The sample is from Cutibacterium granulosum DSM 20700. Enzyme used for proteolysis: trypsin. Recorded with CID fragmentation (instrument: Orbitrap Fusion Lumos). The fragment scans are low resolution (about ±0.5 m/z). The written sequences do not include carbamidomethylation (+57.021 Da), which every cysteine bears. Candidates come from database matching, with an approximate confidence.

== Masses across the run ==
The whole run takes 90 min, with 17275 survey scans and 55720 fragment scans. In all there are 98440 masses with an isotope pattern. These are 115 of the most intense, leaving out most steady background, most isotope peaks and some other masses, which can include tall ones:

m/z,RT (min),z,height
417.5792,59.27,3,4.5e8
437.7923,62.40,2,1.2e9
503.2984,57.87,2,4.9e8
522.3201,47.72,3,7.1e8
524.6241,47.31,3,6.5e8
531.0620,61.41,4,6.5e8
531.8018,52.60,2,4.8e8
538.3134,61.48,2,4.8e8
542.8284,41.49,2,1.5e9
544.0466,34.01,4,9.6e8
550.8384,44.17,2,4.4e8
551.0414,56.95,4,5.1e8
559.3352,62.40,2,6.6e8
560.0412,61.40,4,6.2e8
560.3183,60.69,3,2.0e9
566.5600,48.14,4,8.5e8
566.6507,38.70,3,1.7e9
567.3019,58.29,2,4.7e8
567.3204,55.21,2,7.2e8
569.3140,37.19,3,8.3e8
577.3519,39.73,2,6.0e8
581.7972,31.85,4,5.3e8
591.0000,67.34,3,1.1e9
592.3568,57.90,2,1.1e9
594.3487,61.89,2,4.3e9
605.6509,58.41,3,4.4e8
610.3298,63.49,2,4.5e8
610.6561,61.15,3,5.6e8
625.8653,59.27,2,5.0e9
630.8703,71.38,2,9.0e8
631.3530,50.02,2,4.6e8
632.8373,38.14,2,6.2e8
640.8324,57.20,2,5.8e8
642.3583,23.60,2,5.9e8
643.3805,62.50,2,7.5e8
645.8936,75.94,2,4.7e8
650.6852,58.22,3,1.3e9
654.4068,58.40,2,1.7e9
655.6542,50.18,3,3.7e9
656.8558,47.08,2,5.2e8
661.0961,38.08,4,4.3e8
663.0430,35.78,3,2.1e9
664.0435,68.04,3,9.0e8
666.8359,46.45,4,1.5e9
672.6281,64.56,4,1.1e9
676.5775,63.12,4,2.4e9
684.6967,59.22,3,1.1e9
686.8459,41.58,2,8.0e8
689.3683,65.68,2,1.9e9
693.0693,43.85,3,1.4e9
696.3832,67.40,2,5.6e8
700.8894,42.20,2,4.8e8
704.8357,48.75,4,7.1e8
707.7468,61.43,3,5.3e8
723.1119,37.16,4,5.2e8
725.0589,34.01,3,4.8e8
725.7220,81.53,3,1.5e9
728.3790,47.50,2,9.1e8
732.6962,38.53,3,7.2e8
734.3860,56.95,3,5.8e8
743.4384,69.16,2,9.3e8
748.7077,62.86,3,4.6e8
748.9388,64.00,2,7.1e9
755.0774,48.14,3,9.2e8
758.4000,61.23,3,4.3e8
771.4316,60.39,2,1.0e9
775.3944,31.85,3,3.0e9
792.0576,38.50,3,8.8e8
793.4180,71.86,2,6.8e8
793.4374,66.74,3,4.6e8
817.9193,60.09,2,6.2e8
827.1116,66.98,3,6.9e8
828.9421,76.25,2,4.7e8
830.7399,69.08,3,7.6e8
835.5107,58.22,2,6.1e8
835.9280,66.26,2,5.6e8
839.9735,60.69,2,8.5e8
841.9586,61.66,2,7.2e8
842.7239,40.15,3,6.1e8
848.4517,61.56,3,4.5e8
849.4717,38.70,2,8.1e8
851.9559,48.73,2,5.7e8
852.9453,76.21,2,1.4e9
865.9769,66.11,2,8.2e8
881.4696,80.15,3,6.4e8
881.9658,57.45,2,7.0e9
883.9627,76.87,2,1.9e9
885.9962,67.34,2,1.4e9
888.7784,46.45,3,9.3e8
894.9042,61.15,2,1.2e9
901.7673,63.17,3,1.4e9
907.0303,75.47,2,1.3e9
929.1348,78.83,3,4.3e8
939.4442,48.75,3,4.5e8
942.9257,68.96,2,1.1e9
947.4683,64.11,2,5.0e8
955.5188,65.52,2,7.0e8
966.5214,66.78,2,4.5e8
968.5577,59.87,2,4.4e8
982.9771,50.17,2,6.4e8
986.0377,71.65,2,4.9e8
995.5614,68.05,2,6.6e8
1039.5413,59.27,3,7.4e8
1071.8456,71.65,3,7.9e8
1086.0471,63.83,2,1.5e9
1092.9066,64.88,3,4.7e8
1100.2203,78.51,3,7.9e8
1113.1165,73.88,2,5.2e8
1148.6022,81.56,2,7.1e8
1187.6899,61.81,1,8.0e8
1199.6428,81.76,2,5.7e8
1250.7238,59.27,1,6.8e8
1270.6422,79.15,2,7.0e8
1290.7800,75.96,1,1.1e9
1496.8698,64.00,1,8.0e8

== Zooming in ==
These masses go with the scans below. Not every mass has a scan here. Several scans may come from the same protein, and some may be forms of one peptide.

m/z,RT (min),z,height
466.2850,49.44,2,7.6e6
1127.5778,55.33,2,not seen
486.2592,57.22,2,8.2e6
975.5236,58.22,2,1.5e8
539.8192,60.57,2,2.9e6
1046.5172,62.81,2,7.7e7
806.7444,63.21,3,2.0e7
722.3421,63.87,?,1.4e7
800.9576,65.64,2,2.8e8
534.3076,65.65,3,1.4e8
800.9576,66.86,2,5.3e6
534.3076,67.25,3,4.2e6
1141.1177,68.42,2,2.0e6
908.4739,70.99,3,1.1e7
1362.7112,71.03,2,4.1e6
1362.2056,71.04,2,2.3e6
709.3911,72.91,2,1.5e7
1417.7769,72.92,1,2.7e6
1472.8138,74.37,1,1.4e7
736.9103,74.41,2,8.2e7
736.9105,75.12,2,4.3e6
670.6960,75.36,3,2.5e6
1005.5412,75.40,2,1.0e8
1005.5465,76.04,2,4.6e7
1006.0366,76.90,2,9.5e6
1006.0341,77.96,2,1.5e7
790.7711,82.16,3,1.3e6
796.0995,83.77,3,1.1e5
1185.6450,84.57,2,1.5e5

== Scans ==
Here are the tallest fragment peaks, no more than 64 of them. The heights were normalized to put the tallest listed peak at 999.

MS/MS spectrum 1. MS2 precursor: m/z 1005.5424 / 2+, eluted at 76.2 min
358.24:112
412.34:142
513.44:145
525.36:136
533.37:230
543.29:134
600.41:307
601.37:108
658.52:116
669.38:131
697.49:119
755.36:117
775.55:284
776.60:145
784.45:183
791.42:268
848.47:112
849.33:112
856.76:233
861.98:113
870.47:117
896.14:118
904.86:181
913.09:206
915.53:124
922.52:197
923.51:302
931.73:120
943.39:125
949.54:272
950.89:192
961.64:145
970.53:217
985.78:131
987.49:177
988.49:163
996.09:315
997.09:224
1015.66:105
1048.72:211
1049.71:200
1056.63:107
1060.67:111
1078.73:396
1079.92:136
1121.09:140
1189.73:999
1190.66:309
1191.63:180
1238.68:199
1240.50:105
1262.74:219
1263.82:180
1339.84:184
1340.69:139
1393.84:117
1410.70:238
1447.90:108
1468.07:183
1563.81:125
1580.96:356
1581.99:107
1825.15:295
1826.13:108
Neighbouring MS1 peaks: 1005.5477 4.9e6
Fragment matches: b4-18 = 412.34, y5 = 513.44, b5-18 = 525.36, b5 = 543.29, y6 = 600.41, y6 M+1 = 601.37, y8 = 784.45, b8-17 = 915.53, y9 = 931.73, p-18^2+ = 996.09, y10-18 = 1060.67, y10 = 1078.73, y10 M+1 = 1079.92, y11 = 1238.68, y12 = 1339.84, y12 M+1 = 1340.69, b12-17 = 1393.84, b12 = 1410.70, y14 = 1580.96, y14 M+1 = 1581.99
Peptide call: TNTILQTCFFAISGVLPK
Confidence: 99%

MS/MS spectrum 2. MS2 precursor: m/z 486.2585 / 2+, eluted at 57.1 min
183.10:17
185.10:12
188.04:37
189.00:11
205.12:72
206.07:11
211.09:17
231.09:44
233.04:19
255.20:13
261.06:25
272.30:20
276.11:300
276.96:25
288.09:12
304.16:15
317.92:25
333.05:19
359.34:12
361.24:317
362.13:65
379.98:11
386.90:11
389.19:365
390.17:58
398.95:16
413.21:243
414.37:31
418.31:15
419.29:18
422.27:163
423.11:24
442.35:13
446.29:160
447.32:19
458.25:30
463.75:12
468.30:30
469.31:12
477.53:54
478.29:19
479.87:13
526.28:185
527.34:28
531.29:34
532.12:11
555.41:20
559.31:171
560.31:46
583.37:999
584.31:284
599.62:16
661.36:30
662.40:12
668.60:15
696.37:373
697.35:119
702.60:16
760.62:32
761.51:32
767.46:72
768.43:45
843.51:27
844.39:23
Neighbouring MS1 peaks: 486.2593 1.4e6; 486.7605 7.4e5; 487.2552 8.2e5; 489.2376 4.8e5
Fragment matches: y1-17 = 188.04, y1 = 205.12, y2 or b3 = 276.11, a4 = 361.24, b4 = 389.19, b4 M+1 = 390.17, y3 = 413.21, y3 M+1 = 414.37, y7^2+ = 422.27, b5 = 446.29, b5 M+1 = 447.32, y4 = 526.28, y4 M+1 = 527.34, a6 = 531.29, b6 = 559.31, b6 M+1 = 560.31, y5 = 583.37, y5 M+1 = 584.31, y6 = 696.37, y6 M+1 = 697.35, b8 = 767.46, b8 M+1 = 768.43, y7 = 843.51
Peptide call: AGFIGIHAW
Confidence: 99%

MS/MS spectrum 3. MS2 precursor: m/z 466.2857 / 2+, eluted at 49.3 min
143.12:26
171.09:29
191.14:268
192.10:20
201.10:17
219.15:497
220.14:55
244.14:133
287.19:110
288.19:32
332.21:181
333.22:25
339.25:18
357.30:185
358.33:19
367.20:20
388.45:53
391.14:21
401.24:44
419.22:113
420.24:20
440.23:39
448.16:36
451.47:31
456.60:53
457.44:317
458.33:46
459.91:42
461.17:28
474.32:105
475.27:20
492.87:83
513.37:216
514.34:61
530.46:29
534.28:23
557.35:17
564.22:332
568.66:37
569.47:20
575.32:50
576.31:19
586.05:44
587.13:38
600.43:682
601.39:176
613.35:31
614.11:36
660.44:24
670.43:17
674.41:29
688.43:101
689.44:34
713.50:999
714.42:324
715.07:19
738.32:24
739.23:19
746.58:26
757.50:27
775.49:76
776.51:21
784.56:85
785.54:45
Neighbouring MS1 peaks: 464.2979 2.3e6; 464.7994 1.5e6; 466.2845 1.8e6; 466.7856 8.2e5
Against scan 1, this peptide measures about 1078.51 Da lighter. The peaks in common include that scan's y5, y6 and y8. Shifted by that mass: that scan's b12 to 332.21 (b3 here).
Fragment matches: a2 = 191.14, b2-18 = 201.10, b2 = 219.15, y2 = 244.14, b3 = 332.21, y3-18 = 339.25, y3 = 357.30, y3 M+1 = 358.33, b4-18 = 401.24, b4 = 419.22, b4 M+1 = 420.24, p-18^2+ = 457.44, y5 = 513.37, y5 M+1 = 514.34, b6-18 = 557.35, b6 = 575.32, b6 M+1 = 576.31, y6 = 600.43, y6 M+1 = 601.39, a7 = 660.44, b7-18 = 670.43, b7 = 688.43, b7 M+1 = 689.44, y7 = 713.50, y7 M+1 = 714.42, a8 = 757.50, y8 = 784.56
Peptide call: FAISGVLPK
Confidence: 99%

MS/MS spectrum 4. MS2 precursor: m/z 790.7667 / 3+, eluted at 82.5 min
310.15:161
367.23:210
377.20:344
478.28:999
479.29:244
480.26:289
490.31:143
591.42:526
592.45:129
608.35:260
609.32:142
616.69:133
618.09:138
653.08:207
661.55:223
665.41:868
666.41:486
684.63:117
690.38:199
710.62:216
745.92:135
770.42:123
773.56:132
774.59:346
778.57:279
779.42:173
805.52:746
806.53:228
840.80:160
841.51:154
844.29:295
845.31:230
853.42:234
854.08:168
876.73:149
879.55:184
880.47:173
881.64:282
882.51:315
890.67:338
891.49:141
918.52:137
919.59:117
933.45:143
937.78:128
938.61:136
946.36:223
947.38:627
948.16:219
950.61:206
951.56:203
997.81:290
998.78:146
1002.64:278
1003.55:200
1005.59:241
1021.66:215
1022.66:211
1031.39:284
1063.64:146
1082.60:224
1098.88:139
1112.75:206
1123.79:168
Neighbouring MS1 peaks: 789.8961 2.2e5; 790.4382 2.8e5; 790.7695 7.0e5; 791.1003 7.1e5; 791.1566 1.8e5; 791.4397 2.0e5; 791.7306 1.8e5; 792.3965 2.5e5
Fragment matches: y3 = 377.20, y4 = 478.28, y4 M+1 = 479.29, y5 = 591.42, y5 M+1 = 592.45, y6 = 690.38, b15-18^2+ = 774.59, y7 = 805.52, y7 M+1 = 806.53, b17-18^2+ = 881.64, b17^2+ = 890.67, y8 = 918.52, b18^2+ = 947.38, b19^2+ = 997.81, y9 = 1005.59, b21^2+ = 1098.88
Peptide call: AGFIGIHAWGILESIDVLTMAR
Confidence: 90%

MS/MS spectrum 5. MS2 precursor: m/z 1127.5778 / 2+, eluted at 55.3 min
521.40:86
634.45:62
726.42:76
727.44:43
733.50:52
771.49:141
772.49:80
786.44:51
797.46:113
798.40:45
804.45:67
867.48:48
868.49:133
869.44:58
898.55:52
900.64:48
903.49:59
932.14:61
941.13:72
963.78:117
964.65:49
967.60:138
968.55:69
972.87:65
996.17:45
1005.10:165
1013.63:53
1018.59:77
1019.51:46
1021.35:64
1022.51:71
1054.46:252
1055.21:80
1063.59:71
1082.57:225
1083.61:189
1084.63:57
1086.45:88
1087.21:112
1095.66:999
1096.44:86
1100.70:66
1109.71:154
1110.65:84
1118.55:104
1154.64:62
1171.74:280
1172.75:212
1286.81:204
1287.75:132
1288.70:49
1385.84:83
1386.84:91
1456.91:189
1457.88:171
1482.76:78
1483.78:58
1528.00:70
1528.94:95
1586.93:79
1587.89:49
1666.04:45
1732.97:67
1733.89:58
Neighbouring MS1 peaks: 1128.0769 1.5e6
Fragment matches: y4 = 521.40, y5 = 634.45, b6 = 726.42, b6 M+1 = 727.44, y6 = 771.49, y6 M+1 = 772.49, b7 = 797.46, b7 M+1 = 798.40, b8 = 868.49, b8 M+1 = 869.44, y7 = 900.64, y17^2+ = 963.78, b9 = 967.60, b9 M+1 = 968.55, y8 = 1013.63, b10 = 1082.57, b10 M+1 = 1083.61, y9 = 1100.70, y10-17 = 1154.64, y10 = 1171.74, y10 M+1 = 1172.75, y11 = 1286.81, y11 M+1 = 1287.75, y12 = 1385.84, y12 M+1 = 1386.84, y13 = 1456.91, y13 M+1 = 1457.88, b14 = 1482.76, b14 M+1 = 1483.78, y14 = 1528.00, b16 = 1732.97, b16 M+1 = 1733.89
Peptide call: IVDM(ox)NHAAVDASLEHLFQVK with an M+1 precursor
Confidence: 55%
Also possible: IVDM(ox)N(deam)HAAVDASLEHLFQVK (40%)
Deamidation and a 13C precursor both add about 1 Da.

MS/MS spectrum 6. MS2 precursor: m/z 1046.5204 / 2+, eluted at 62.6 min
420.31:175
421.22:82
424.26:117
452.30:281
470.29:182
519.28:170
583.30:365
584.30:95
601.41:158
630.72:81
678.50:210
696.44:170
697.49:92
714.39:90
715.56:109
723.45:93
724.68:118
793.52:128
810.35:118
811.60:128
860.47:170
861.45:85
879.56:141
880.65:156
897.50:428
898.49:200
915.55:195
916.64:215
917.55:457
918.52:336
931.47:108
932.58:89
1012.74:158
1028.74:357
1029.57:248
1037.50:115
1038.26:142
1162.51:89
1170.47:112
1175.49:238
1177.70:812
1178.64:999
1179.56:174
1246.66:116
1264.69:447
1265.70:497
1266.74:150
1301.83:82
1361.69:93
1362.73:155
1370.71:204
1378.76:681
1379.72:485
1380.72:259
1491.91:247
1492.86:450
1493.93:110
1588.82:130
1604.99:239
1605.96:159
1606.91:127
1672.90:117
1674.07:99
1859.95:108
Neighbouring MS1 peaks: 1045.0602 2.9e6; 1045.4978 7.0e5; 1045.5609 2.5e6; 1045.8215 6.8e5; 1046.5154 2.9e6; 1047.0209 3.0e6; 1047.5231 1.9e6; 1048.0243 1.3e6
Fragment matches: y3 = 420.31, b5-18 = 470.29, y4 = 519.28, b6-18 = 583.30, b6-18 M+1 = 584.30, b6 = 601.41, b7-18 = 696.44, b7-18 M+1 = 697.49, b7 = 714.39, b8-17 = 811.60, y7 = 860.47, y7 M+1 = 861.45, b9-18 = 897.50, b9-18 M+1 = 898.49, b9 = 915.55, y8 = 917.55, y8 M+1 = 918.52, b10 = 1012.74, p-18^2+ = 1037.50, y10 = 1177.70, y11-18 = 1246.66, y11 = 1264.69, y12-17 = 1361.69, y12 = 1378.76, y12 M+1 = 1379.72, y13 = 1491.91, y14 = 1604.99, y14 M+1 = 1605.96, b16 = 1672.90, b16 M+1 = 1674.07
Peptide call: EGTTVLLNSPYGPDEVWSK
Confidence: 99%

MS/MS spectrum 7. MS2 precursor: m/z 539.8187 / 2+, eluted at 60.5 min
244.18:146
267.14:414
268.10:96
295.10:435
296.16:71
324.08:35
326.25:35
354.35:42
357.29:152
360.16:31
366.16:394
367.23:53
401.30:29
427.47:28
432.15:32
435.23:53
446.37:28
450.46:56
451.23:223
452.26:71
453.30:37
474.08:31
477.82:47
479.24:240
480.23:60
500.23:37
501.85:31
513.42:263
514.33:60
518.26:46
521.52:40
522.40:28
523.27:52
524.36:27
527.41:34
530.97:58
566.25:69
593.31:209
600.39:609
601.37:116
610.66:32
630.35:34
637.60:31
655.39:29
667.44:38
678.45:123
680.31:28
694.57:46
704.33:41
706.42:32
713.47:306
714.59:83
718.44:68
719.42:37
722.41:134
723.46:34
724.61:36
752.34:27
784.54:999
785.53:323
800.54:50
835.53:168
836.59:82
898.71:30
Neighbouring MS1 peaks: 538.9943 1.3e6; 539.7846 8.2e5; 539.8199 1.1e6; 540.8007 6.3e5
Against scan 3, the neutral mass is about 147.07 Da heavier. The peaks in common include scan 3's y2, y3, y5, y6, y7 and y8. Moved by the same mass: that scan's b2 to 366.16 (b3 here), b3 to 479.24 (b4 here), b4 to 566.25 (b5 here), b6 to 722.41 (b7 here), b7 to 835.53 (b8 here).
Fragment matches: y2 = 244.18, a2 = 267.14, b2 = 295.10, y3 = 357.29, b3 = 366.16, b3 M+1 = 367.23, a4 = 451.23, b4 = 479.24, b4 M+1 = 480.23, y5 = 513.42, y5 M+1 = 514.33, b5 = 566.25, y6 = 600.39, y6 M+1 = 601.37, b7-18 = 704.33, y7 = 713.47, y7 M+1 = 714.59, b7 = 722.41, b7 M+1 = 723.46, y8 = 784.54, y8 M+1 = 785.53, b8 = 835.53, b8 M+1 = 836.59
Peptide call: FFAISGVLPK
Confidence: 99%

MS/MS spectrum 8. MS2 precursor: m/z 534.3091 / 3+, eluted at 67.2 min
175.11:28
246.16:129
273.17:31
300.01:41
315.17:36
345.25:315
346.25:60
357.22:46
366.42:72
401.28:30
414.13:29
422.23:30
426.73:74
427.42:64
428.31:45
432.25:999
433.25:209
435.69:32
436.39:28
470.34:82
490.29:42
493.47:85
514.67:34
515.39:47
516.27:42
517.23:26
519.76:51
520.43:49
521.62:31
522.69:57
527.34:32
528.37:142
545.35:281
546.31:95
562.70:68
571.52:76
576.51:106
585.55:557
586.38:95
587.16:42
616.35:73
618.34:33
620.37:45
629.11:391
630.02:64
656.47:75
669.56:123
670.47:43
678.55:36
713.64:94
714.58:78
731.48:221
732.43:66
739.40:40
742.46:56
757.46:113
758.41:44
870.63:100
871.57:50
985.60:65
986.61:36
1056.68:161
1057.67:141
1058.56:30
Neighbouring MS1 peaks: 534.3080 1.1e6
Fragment matches: y1 = 175.11, y2 = 246.16, y5^2+ = 273.17, y3 = 345.25, b3 = 357.22, y7^2+ = 366.42, y4 = 432.25, y4 M+1 = 433.25, b4 = 470.34, b8^2+ = 493.47, y5-18 = 527.34, y5 = 545.35, y5 M+1 = 546.31, b10-18^2+ = 576.51, b10^2+ = 585.55, y6 = 616.35, b11^2+ = 629.11, b5 = 656.47, b12-18^2+ = 669.56, b12^2+ = 678.55, y7 = 731.48, y7 M+1 = 732.43, b6-18 = 739.40, b6 = 757.46, b6 M+1 = 758.41, b7 = 870.63, b7 M+1 = 871.57, b8 = 985.60, b8 M+1 = 986.61, b9 = 1056.68
Peptide call: KLDLWTIDALSVAR
Confidence: 99%

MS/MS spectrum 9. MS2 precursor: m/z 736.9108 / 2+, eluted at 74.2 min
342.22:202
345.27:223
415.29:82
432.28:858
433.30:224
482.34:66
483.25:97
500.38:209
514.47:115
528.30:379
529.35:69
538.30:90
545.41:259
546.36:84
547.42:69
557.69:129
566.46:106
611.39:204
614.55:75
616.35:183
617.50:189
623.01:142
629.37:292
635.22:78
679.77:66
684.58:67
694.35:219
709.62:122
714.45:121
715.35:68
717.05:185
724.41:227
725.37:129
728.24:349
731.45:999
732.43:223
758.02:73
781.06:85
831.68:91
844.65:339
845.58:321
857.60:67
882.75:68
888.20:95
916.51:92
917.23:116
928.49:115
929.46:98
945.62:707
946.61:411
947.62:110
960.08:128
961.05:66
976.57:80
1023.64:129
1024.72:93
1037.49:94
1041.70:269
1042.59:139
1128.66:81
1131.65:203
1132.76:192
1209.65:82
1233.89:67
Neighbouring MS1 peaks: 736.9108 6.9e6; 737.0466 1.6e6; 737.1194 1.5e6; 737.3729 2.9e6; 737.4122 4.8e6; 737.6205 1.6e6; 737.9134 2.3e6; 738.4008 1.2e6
Compared with scan 8, the neutral mass is about 128.10 Da lighter. Recurring here: that scan's y3, y4, y5, y6 and y7. Shifted by that mass: scan 8's b4 to 342.22 (b3 here), b5 to 528.30 (b4 here), b6 to 629.37 (b5 here), b8 to 857.60 (b7 here), b9 to 928.49 (b8 here).
Fragment matches: b3 = 342.22, y3 = 345.27, y4-17 = 415.29, y4 = 432.28, y4 M+1 = 433.30, a4 = 500.38, b4 = 528.30, b4 M+1 = 529.35, y5 = 545.41, y5 M+1 = 546.36, y10^2+ = 566.46, b5-18 = 611.39, y6 = 616.35, y11^2+ = 623.01, b5 = 629.37, y7-17 or a6 = 714.45, b6-18 = 724.41, b6-18 M+1 = 725.37, p-18^2+ = 728.24, y7 = 731.45, y7 M+1 = 732.43, y8 = 844.65, b7 = 857.60, b8 = 928.49, y9 = 945.62, y9 M+1 = 946.61, b9-18 = 1023.64, b9-18 M+1 = 1024.72, b9 = 1041.70, b9 M+1 = 1042.59, b10 = 1128.66, y10 = 1131.65, b11-18 = 1209.65
Peptide call: LDLWTIDALSVAR
Confidence: 99%

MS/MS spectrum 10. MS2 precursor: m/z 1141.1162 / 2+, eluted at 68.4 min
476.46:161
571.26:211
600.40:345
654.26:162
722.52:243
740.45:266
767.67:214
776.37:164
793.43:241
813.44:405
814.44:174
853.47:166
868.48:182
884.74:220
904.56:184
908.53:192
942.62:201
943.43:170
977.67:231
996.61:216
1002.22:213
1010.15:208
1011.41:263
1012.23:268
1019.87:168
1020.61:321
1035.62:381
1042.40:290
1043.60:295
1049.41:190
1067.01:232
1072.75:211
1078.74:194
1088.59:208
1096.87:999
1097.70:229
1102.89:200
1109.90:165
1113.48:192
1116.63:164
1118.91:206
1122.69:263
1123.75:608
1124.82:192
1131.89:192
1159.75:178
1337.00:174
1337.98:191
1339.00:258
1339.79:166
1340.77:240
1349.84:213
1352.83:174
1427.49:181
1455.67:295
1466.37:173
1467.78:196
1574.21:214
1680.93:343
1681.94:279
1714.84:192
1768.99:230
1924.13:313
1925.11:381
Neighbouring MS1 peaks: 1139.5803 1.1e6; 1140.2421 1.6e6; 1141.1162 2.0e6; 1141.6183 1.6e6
Fragment matches: y6 = 600.40, b7 = 813.44, b7 M+1 = 814.44, b9 = 1042.40, y10 = 1078.74, p-18^2+ = 1131.89, b11 = 1349.84, y13 = 1467.78, b14 = 1680.93, b14 M+1 = 1681.94, b17 = 1924.13, b17 M+1 = 1925.11
Peptide call: NRTNTILQTCFFAISGVLPK with an M+1 precursor
Confidence: 60%
Also possible: N(deam)RTNTILQTCFFAISGVLPK (10%); NRTN(deam)TILQTCFFAISGVLPK (5%); another sequence or form (25%)
Deamidation and a 13C precursor both add about 1 Da.

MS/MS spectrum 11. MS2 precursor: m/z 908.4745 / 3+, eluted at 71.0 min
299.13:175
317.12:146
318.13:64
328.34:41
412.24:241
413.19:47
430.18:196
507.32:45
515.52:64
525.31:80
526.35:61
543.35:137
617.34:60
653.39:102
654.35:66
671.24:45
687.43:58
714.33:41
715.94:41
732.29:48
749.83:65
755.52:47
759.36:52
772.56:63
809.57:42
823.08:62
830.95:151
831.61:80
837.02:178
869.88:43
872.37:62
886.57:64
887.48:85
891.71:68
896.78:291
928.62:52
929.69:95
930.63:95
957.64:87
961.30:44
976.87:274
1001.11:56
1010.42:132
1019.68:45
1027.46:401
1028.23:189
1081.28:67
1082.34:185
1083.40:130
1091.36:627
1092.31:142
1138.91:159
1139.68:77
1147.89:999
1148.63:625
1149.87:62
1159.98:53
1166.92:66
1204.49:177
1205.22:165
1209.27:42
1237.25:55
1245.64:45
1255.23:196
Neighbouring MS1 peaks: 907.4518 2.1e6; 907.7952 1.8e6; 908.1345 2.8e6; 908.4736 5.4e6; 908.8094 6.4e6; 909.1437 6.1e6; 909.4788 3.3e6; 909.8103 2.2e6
Fragment matches: b3-18 = 299.13, b3 = 317.12, b4-18 = 412.24, b4 = 430.18, b5-18 = 525.31, b5 = 543.35, y5 = 617.34, b6-18 = 653.39, b6 = 671.24, y6 = 732.29, b7 = 772.56, y15^2+ = 823.08, y22^3+ = 837.02, y16-18^2+ = 887.48, y16^2+ = 896.78, y8 = 957.64, y17^2+ = 976.87, y18^2+ = 1027.46, y19^2+ = 1091.36, y20^2+ = 1147.89, y21^2+ = 1204.49
Peptide call: TNTILQTCFFAISGVLPKDEAIER
Confidence: 99%

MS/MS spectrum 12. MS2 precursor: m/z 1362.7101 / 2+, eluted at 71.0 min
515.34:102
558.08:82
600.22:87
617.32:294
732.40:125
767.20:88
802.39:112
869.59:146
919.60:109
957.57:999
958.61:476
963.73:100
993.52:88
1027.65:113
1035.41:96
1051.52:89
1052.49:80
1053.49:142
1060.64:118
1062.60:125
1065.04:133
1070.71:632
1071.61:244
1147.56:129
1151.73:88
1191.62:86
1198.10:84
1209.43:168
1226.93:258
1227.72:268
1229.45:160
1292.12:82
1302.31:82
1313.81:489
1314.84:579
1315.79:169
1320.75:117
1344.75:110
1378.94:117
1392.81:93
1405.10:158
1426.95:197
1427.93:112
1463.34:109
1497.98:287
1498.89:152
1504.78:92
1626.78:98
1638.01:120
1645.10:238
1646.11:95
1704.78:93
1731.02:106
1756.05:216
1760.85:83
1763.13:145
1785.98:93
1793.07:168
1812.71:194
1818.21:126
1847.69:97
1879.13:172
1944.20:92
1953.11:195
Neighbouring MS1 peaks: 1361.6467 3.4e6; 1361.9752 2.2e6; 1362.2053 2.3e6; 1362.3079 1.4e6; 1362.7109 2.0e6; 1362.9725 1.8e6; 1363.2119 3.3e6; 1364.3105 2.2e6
Fragment matches: a5 = 515.34, y5 = 617.32, y6 = 732.40, y8 = 957.57, y8 M+1 = 958.61, a9 = 1051.52, b9-17 = 1062.60, y9 = 1070.71, y9 M+1 = 1071.61, y10-18 = 1151.73, y11 = 1226.93, y12 = 1313.81, b12-18 = 1392.81, y13 = 1426.95, y13 M+1 = 1427.93, y14 or b13 = 1497.98, y15 = 1645.10, y15 M+1 = 1646.11
Peptide call: TNTILQTCFFAISGVLPKDEAIER with an M+1 precursor
Confidence: 45%
Also possible: TN(deam)TILQTCFFAISGVLPKDEAIER (45%)
Deamidation and a 13C precursor both add about 1 Da.

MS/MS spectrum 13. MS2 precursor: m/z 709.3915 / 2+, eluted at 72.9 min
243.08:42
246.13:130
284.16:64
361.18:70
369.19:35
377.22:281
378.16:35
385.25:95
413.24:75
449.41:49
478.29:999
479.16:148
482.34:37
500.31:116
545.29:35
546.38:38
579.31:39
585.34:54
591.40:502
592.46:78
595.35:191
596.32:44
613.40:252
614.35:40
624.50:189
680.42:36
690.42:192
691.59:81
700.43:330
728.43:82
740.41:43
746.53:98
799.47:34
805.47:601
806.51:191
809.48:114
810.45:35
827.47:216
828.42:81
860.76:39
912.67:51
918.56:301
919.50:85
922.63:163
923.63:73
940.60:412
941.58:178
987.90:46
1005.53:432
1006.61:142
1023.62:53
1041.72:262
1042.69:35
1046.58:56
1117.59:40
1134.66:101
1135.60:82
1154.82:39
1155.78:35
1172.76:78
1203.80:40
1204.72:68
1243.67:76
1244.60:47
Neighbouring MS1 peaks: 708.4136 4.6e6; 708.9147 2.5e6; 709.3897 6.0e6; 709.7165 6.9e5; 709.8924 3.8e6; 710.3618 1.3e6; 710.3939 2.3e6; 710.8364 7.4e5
Against scan 4, the neutral mass is about 952.51 Da lighter. Shared peaks include scan 4's y3, y4, y5, y6, y7, y8 and y9.
Fragment matches: y2 = 246.13, b3 = 284.16, y3 = 377.22, y3 M+1 = 378.16, a4 = 385.25, b4 = 413.24, y4 = 478.29, y4 M+1 = 479.16, b5-18 = 482.34, b5 = 500.31, y5 = 591.40, y5 M+1 = 592.46, b6-18 = 595.35, b6-18 M+1 = 596.32, b6 = 613.40, b6 M+1 = 614.35, y11^2+ = 624.50, y6 = 690.42, y6 M+1 = 691.59, p-18^2+ = 700.43, b7 = 728.43, a8 = 799.47, y7 = 805.47, y7 M+1 = 806.51, b8-18 = 809.48, b8-18 M+1 = 810.45, b8 = 827.47, b8 M+1 = 828.42, a9 = 912.67, y8 = 918.56, y8 M+1 = 919.50, b9-18 = 922.63, b9-18 M+1 = 923.63, b9 = 940.60, b9 M+1 = 941.58, y9 = 1005.53, y9 M+1 = 1006.61, b10-18 = 1023.62, b10 = 1041.72, b10 M+1 = 1042.69, y10-17 = 1117.59, y10 = 1134.66, y10 M+1 = 1135.60, b11 = 1172.76, b12 = 1243.67, b12 M+1 = 1244.60
Peptide call: GILESIDVLTMAR
Confidence: 99%

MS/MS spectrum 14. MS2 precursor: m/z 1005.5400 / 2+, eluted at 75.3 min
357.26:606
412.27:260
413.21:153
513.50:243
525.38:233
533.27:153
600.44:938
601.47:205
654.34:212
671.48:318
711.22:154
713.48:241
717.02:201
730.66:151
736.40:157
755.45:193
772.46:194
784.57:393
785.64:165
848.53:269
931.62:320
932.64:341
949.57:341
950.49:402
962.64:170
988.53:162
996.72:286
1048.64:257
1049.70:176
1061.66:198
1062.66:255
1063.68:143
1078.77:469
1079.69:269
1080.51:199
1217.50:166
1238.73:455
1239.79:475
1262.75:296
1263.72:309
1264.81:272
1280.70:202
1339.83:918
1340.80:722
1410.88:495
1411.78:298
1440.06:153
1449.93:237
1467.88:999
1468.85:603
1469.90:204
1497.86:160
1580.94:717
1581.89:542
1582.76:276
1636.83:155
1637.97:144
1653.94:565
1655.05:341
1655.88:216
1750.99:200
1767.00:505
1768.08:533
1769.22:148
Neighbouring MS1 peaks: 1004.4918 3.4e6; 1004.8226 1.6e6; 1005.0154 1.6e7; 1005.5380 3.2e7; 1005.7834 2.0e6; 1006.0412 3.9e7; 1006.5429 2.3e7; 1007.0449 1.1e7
Same precursor as scan 1. Recurring here: scan 1's y5, y6, y8, y9, y10, y11, y12 and y14.
Fragment matches: y3 = 357.26, b4-18 = 412.27, y5 = 513.50, b5-18 = 525.38, y6 = 600.44, y6 M+1 = 601.47, b6-17 = 654.34, b6 = 671.48, y7 = 713.48, b7-17 = 755.45, b7 = 772.46, y8 = 784.57, y8 M+1 = 785.64, y9 = 931.62, b8 = 932.64, p-18^2+ = 996.72, y10-17 or b9-18 = 1061.66, b9-17 = 1062.66, b9-17 M+1 = 1063.68, y10 = 1078.77, y11 = 1238.73, b11-17 = 1280.70, y12 = 1339.83, y12 M+1 = 1340.80, b12 = 1410.88, b12 M+1 = 1411.78, y13-18 = 1449.93, y13 = 1467.88, y13 M+1 = 1468.85, b13 = 1497.86, y14 = 1580.94, y14 M+1 = 1581.89, b15-17 = 1636.83, b15-17 M+1 = 1637.97, b15 = 1653.94, b15 M+1 = 1655.05, b16 = 1767.00, b16 M+1 = 1768.08
Peptide call: TNTILQTCFFAISGVLPK
Confidence: 99%

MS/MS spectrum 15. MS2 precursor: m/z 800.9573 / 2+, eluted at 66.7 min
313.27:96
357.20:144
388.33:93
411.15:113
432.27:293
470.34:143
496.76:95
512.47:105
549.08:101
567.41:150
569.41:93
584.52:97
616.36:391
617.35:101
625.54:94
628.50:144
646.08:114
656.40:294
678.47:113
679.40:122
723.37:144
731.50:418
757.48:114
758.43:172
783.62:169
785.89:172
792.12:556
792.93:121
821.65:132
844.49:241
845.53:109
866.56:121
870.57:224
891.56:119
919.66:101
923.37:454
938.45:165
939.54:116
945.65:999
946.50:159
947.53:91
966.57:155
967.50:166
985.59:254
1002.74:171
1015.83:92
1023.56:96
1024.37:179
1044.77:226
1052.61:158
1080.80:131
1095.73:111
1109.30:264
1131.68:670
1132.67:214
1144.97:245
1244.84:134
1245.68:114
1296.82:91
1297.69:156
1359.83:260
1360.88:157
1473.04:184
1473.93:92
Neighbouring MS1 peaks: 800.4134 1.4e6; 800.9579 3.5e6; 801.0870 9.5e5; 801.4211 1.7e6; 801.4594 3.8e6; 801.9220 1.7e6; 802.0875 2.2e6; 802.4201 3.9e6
The same neutral mass as scan 8, at another charge. The peaks in common include that scan's b4, b5, b6, b7, b8, y4, y6 and y7.
Fragment matches: b3 = 357.20, y4 = 432.27, b4 = 470.34, y6 = 616.36, y6 M+1 = 617.35, a5 = 628.50, b5 = 656.40, y7 = 731.50, b6 = 757.48, p-18^2+ = 792.12, y8 = 844.49, y8 M+1 = 845.53, b7 = 870.57, y9 = 945.65, y9 M+1 = 946.50, b8-18 = 967.50, b8 = 985.59, y10 = 1131.68, y10 M+1 = 1132.67, y11 = 1244.84, y11 M+1 = 1245.68, y12 = 1359.83, y12 M+1 = 1360.88
Peptide call: KLDLWTIDALSVAR
Confidence: 99%

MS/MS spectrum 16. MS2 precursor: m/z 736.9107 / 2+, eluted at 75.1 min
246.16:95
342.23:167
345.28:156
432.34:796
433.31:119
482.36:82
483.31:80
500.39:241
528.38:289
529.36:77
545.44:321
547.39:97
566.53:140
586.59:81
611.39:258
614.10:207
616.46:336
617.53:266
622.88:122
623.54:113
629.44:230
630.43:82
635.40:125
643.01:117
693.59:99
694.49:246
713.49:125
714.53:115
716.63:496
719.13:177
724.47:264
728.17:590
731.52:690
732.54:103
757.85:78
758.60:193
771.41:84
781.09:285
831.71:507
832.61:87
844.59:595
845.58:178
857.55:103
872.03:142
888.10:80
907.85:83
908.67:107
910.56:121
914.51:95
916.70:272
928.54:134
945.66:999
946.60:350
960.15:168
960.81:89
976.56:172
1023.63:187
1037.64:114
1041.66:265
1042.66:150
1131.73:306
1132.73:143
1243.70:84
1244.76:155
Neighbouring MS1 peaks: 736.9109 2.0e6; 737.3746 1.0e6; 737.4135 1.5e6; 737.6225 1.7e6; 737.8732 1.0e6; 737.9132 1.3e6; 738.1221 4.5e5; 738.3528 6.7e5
Same precursor as scan 9. Recurring here: scan 9's y4, y5, y6, y7, y8, y9, y10 and y10^2+.
Fragment matches: y2 = 246.16, b3 = 342.23, y3 = 345.28, y4 = 432.34, y4 M+1 = 433.31, a4 = 500.39, b4 = 528.38, b4 M+1 = 529.36, y5 = 545.44, y10^2+ = 566.53, b5-18 = 611.39, y6 = 616.46, b5 = 629.44, b5 M+1 = 630.43, y7-18 = 713.49, b6-18 = 724.47, p-18^2+ = 728.17, y7 = 731.52, y7 M+1 = 732.54, y8 = 844.59, y8 M+1 = 845.58, b7 = 857.55, b8-18 = 910.56, b8 = 928.54, y9 = 945.66, y9 M+1 = 946.60, b9-18 = 1023.63, b9 = 1041.66, b9 M+1 = 1042.66, y10 = 1131.73, y10 M+1 = 1132.73, y11 = 1244.76
Peptide call: LDLWTIDALSVAR
Confidence: 99%

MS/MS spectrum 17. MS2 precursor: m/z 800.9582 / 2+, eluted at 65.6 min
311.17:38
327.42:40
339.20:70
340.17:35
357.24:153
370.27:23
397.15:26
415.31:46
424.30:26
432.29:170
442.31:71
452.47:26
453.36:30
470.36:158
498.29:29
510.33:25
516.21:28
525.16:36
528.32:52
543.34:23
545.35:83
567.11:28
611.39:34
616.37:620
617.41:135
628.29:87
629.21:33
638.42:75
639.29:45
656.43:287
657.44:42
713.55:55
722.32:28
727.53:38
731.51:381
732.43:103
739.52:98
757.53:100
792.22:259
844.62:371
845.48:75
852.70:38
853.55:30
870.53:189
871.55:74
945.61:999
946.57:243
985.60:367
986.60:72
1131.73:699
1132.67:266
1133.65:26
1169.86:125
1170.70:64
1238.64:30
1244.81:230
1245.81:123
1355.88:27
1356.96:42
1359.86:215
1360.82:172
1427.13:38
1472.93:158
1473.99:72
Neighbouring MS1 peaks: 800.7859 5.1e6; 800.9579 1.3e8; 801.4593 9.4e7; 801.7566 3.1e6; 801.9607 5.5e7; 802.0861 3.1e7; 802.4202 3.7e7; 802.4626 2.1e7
Same precursor as scan 15. Recurring here: scan 15's y4, y6, y7, y8, y9, y10, y11 and y12.
Fragment matches: b3-18 = 339.20, b3 = 357.24, y4-17 = 415.31, y4 = 432.29, a4 = 442.31, b4-18 = 452.47, b4-17 = 453.36, b4 = 470.36, y5-17 = 528.32, y5 = 545.35, y6 = 616.37, y6 M+1 = 617.41, b5-18 = 638.42, b5 = 656.43, b5 M+1 = 657.44, y7-18 = 713.55, y7 = 731.51, y7 M+1 = 732.43, b6-18 = 739.52, b6 = 757.53, p-18^2+ = 792.22, y8 = 844.62, y8 M+1 = 845.48, b7-18 = 852.70, b7 = 870.53, b7 M+1 = 871.55, y9 = 945.61, y9 M+1 = 946.57, b8 = 985.60, b8 M+1 = 986.60, y10 = 1131.73, y10 M+1 = 1132.67, b10 = 1169.86, b10 M+1 = 1170.70, y11 = 1244.81, y11 M+1 = 1245.81, b12 = 1355.88, y12 = 1359.86, y12 M+1 = 1360.82, y13 = 1472.93, y13 M+1 = 1473.99
Peptide call: KLDLWTIDALSVAR
Confidence: 99%

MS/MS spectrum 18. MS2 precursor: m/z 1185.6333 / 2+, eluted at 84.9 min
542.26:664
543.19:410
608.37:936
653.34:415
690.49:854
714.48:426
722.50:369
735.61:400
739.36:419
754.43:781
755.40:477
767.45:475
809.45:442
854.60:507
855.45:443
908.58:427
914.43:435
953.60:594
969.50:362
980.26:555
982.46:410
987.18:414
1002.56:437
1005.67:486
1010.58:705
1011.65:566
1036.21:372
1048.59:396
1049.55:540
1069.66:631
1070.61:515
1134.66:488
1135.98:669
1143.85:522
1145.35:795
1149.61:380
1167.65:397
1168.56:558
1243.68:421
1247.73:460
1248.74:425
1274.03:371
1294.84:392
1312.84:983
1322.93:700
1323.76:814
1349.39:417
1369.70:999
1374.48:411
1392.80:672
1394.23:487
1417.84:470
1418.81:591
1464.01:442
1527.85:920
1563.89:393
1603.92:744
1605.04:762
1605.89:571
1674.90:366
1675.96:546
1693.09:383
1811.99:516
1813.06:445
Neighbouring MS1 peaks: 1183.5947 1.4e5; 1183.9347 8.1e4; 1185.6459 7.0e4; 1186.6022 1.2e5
Compared with scan 13, this peptide measures about 952.48 Da heavier. Shared peaks include that scan's y6, y9 and y10.
Fragment matches: y6 = 690.49, b8 = 767.45, b9 = 953.60, y9 = 1005.67, b10 = 1010.58, b10 M+1 = 1011.65, y10 = 1134.66, y11 = 1247.73, y11 M+1 = 1248.74, y13 = 1417.84, y14 = 1603.92, y14 M+1 = 1605.04, y15 = 1674.90, y16 = 1811.99, y16 M+1 = 1813.06
Peptide call: AGFIGIHAWGILESIDVLTMAR
Confidence: 90%

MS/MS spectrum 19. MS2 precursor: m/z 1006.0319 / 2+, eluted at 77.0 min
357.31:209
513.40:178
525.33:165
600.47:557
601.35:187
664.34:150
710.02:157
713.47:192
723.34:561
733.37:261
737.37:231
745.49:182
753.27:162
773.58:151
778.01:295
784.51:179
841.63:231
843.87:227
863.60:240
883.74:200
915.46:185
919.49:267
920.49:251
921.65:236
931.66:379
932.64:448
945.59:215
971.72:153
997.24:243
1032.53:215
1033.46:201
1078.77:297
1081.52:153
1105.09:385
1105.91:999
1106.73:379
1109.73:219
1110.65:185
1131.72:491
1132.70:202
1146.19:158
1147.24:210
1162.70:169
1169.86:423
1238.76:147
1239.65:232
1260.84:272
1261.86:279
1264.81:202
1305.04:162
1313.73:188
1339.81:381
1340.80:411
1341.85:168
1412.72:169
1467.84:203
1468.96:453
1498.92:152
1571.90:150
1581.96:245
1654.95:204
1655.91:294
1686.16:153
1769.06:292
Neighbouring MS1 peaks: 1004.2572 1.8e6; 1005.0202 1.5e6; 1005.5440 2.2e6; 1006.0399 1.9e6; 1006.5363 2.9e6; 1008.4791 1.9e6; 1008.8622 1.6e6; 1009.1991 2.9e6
Against scan 1, the neutral mass is about 0.98 Da heavier. Recurring here: that scan's y5, y6, y8, y9, y10, y11 and y12.
Fragment matches: y3 = 357.31, y5 = 513.40, b5-18 = 525.33, y6 = 600.47, y6 M+1 = 601.35, y7 = 713.47, a7 = 745.49, b7 = 773.58, y8 = 784.51, b8-18 = 915.46, y9 = 931.66, p-18^2+ = 997.24, y10 = 1078.77, y11 = 1238.76, y12 = 1339.81, y13 = 1468.96, b13 = 1498.92, y14 = 1581.96, b15 = 1654.95
Peptide call: TNTILQ(deam)TCFFAISGVLPK
Confidence: 90%

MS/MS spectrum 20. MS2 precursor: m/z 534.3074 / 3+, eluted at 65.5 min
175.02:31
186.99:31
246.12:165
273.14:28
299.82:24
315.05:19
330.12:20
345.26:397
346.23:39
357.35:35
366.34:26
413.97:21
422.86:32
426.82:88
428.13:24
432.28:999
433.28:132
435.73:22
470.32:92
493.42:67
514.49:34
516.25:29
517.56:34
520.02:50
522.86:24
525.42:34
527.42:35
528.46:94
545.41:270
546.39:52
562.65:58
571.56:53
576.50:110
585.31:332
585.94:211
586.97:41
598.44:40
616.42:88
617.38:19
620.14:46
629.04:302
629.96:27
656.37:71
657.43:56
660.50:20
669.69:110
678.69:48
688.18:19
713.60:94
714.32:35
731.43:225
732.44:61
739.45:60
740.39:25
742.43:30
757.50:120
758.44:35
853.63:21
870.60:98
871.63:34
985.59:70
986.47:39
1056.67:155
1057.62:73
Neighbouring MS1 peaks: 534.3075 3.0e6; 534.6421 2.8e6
The same neutral mass as scan 15, in a different charge state. Recurring here: scan 15's b4, b5, b6, b7, b8, y4, y6 and y7.
Fragment matches: y2 = 246.12, y3 = 345.26, y7^2+ = 366.34, y8^2+ = 422.86, b7-18^2+ = 426.82, y4 = 432.28, y4 M+1 = 433.28, b4 = 470.32, b8^2+ = 493.42, y5-18 = 527.42, y5 = 545.41, y5 M+1 = 546.39, b10-18^2+ = 576.50, b10^2+ = 585.31, y6-18 = 598.44, y6 = 616.42, y6 M+1 = 617.38, b11^2+ = 629.04, b5 = 656.37, b12-18^2+ = 669.69, y7 = 731.43, y7 M+1 = 732.44, b6-18 = 739.45, b6 = 757.50, b6 M+1 = 758.44, b7 = 870.60, b7 M+1 = 871.63, b8 = 985.59, b8 M+1 = 986.47, b9 = 1056.67, b9 M+1 = 1057.62
Peptide call: KLDLWTIDALSVAR
Confidence: 99%

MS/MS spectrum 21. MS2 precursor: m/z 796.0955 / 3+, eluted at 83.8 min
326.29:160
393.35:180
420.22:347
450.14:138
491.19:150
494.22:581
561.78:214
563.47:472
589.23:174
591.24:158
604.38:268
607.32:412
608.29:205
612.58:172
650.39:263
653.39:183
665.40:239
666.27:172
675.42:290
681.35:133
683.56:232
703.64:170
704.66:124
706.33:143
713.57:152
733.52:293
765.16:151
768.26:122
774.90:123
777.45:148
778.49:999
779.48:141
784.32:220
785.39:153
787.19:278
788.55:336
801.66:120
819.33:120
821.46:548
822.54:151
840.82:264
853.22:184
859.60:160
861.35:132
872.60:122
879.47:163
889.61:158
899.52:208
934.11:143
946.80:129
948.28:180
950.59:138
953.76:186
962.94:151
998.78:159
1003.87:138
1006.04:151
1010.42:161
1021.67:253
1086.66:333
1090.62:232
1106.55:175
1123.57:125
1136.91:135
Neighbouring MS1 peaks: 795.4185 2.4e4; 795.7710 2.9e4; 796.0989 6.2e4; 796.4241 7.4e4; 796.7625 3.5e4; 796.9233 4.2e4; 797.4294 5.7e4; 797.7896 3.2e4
Compared with scan 4, the neutral mass is about 15.99 Da heavier. Shifted by that mass, divided by the ion's charge: scan 4's b21^2+ to 1106.55, y3 to 393.35, y4 to 494.22, y5 to 607.32, y6 to 706.33.
Fragment matches: y3 = 393.35, y4 = 494.22, y5 = 607.32, y5 M+1 = 608.29, b13^2+ = 683.56, y6 = 706.33, y7 = 821.46, y7 M+1 = 822.54, b10 = 1010.42, y9 = 1021.67, b21^2+ = 1106.55, b11 = 1123.57
Peptide call: AGFIGIHAWGILESIDVLTM(ox)AR
Confidence: 99%

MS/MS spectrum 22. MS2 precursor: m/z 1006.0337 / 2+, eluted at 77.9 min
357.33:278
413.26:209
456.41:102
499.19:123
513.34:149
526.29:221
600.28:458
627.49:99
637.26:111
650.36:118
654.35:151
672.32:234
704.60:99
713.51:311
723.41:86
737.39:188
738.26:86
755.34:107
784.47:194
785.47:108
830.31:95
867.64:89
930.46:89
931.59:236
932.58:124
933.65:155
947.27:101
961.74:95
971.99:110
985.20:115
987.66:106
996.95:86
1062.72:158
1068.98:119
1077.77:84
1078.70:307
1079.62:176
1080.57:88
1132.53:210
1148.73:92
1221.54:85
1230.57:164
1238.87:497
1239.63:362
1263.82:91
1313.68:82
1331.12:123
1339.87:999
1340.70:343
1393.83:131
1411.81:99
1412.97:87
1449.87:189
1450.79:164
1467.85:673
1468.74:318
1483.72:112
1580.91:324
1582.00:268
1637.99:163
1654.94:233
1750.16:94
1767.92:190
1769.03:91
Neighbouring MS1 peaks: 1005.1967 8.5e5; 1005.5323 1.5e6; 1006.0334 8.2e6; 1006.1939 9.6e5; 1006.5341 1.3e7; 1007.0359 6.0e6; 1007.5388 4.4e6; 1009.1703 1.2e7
Same precursor as scan 19. A modification may sit on another residue here, which would move the fragments between the two sites. Recurring here: scan 19's y5, y6, y7, y8, y9, y10, y11 and y12.
Fragment matches: y3 = 357.33, b4-18 = 413.26, y4 = 456.41, y5 = 513.34, b5-18 = 526.29, y6 = 600.28, b6-18 = 654.35, b6 = 672.32, y7 = 713.51, y8 = 784.47, y8 M+1 = 785.47, y9 = 931.59, y9 M+1 = 932.58, p-18^2+ = 996.95, y10 = 1078.70, y10 M+1 = 1079.62, b9 = 1080.57, y11 = 1238.87, y12 = 1339.87, y12 M+1 = 1340.70, b12-18 = 1393.83, b12 = 1411.81, b12 M+1 = 1412.97, y13 = 1467.85, y13 M+1 = 1468.74, y14 = 1580.91, y14 M+1 = 1582.00, b15 = 1654.94, b16 = 1767.92, b16 M+1 = 1769.03
Peptide call: TN(deam)TILQTCFFAISGVLPK
Confidence: 95%

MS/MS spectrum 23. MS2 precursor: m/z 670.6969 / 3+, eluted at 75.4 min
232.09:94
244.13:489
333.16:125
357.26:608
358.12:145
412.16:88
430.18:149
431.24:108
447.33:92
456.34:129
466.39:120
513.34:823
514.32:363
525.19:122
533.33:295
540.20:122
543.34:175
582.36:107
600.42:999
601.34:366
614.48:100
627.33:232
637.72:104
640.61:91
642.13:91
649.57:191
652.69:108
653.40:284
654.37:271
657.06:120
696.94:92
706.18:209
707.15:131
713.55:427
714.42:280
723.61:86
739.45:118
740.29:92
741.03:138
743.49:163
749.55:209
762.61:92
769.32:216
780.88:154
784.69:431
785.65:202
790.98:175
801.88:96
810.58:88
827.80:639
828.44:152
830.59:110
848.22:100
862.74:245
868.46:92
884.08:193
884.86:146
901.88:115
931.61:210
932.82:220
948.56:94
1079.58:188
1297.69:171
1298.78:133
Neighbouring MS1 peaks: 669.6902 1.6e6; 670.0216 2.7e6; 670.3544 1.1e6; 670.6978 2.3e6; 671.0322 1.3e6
Same neutral mass as scan 1, in a different charge state. Shared peaks include that scan's b5, y5, y6, y8 and y9.
Fragment matches: y2 = 244.13, y3 = 357.26, y3 M+1 = 358.12, b4 = 430.18, y4 = 456.34, y9^2+ = 466.39, y5 = 513.34, y5 M+1 = 514.32, y10^2+ or b9^2+ = 540.20, b5 = 543.34, y6-18 = 582.36, y6 = 600.42, y6 M+1 = 601.34, b11^2+ = 649.57, b6-18 = 653.40, b12-18^2+ = 696.94, b12^2+ = 706.18, y7 = 713.55, b13^2+ = 749.55, y8 = 784.69, y8 M+1 = 785.65, y14^2+ = 790.98, b15^2+ = 827.80, b16^2+ = 884.08, y9 = 931.61, b17^2+ = 932.82, b9 = 1079.58, b11 = 1297.69, b11 M+1 = 1298.78
Peptide call: TNTILQTCFFAISGVLPK
Confidence: 99%

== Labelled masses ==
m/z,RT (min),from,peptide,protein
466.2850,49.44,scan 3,FAISGVLPK,Pyruvate-flavodoxin oxidoreductase (A0A9X5R0A4)
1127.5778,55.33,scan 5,IVDM(ox)NHAAVDASLEHLFQVK with an M+1 precursor (uncertain),Pyruvate-flavodoxin oxidoreductase (A0A9X5R0A4)
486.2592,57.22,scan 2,AGFIGIHAW,Pyruvate-flavodoxin oxidoreductase (A0A9X5R0A4)
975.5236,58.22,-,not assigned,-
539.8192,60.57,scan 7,FFAISGVLPK,Pyruvate-flavodoxin oxidoreductase (A0A9X5R0A4)
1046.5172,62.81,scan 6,EGTTVLLNSPYGPDEVWSK,Pyruvate-flavodoxin oxidoreductase (A0A9X5R0A4)
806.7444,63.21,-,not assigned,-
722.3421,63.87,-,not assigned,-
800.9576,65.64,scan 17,KLDLWTIDALSVAR,Pyruvate-flavodoxin oxidoreductase (A0A9X5R0A4)
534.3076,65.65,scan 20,KLDLWTIDALSVAR,Pyruvate-flavodoxin oxidoreductase (A0A9X5R0A4)
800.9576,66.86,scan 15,KLDLWTIDALSVAR,Pyruvate-flavodoxin oxidoreductase (A0A9X5R0A4)
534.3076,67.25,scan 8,KLDLWTIDALSVAR,Pyruvate-flavodoxin oxidoreductase (A0A9X5R0A4)
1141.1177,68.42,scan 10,NRTNTILQTCFFAISGVLPK with an M+1 precursor (uncertain),"Pyruvate-flavodoxin oxidoreductase (A0A9X5R0A4), if the peptide is right"
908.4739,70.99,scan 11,TNTILQTCFFAISGVLPKDEAIER,Pyruvate-flavodoxin oxidoreductase (A0A9X5R0A4)
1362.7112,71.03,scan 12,TNTILQTCFFAISGVLPKDEAIER with an M+1 precursor (uncertain),Pyruvate-flavodoxin oxidoreductase (A0A9X5R0A4)
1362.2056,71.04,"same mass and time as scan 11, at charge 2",TNTILQTCFFAISGVLPKDEAIER,Pyruvate-flavodoxin oxidoreductase (A0A9X5R0A4)
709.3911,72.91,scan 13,GILESIDVLTMAR,Pyruvate-flavodoxin oxidoreductase (A0A9X5R0A4)
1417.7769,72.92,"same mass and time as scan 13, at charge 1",GILESIDVLTMAR,Pyruvate-flavodoxin oxidoreductase (A0A9X5R0A4)
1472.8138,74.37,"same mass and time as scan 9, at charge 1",LDLWTIDALSVAR,Pyruvate-flavodoxin oxidoreductase (A0A9X5R0A4)
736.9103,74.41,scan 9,LDLWTIDALSVAR,Pyruvate-flavodoxin oxidoreductase (A0A9X5R0A4)
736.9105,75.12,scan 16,LDLWTIDALSVAR,Pyruvate-flavodoxin oxidoreductase (A0A9X5R0A4)
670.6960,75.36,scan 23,TNTILQTCFFAISGVLPK,Pyruvate-flavodoxin oxidoreductase (A0A9X5R0A4)
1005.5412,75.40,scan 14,TNTILQTCFFAISGVLPK,Pyruvate-flavodoxin oxidoreductase (A0A9X5R0A4)
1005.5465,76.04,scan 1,TNTILQTCFFAISGVLPK,Pyruvate-flavodoxin oxidoreductase (A0A9X5R0A4)
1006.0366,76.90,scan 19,TNTILQ(deam)TCFFAISGVLPK,Pyruvate-flavodoxin oxidoreductase (A0A9X5R0A4)
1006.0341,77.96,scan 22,TN(deam)TILQTCFFAISGVLPK,Pyruvate-flavodoxin oxidoreductase (A0A9X5R0A4)
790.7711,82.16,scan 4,AGFIGIHAWGILESIDVLTMAR,Pyruvate-flavodoxin oxidoreductase (A0A9X5R0A4)
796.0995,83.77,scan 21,AGFIGIHAWGILESIDVLTM(ox)AR,Pyruvate-flavodoxin oxidoreductase (A0A9X5R0A4)
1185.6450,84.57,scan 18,AGFIGIHAWGILESIDVLTMAR,Pyruvate-flavodoxin oxidoreductase (A0A9X5R0A4)

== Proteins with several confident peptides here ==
- Scans 1, 2, 3, 4, 5, 6, 7, 8, 9, 11, 12, 13, 14, 15, 16, 17, 18, 19, 20, 21, 22 and 23: 11 peptides of Pyruvate-flavodoxin oxidoreductase (L860_08700, A0A9X5R0A4). These scans cover residues 488-528, 541-554, 562-585 and 601-620 of its 1199 residues. Scan 10 may belong here too.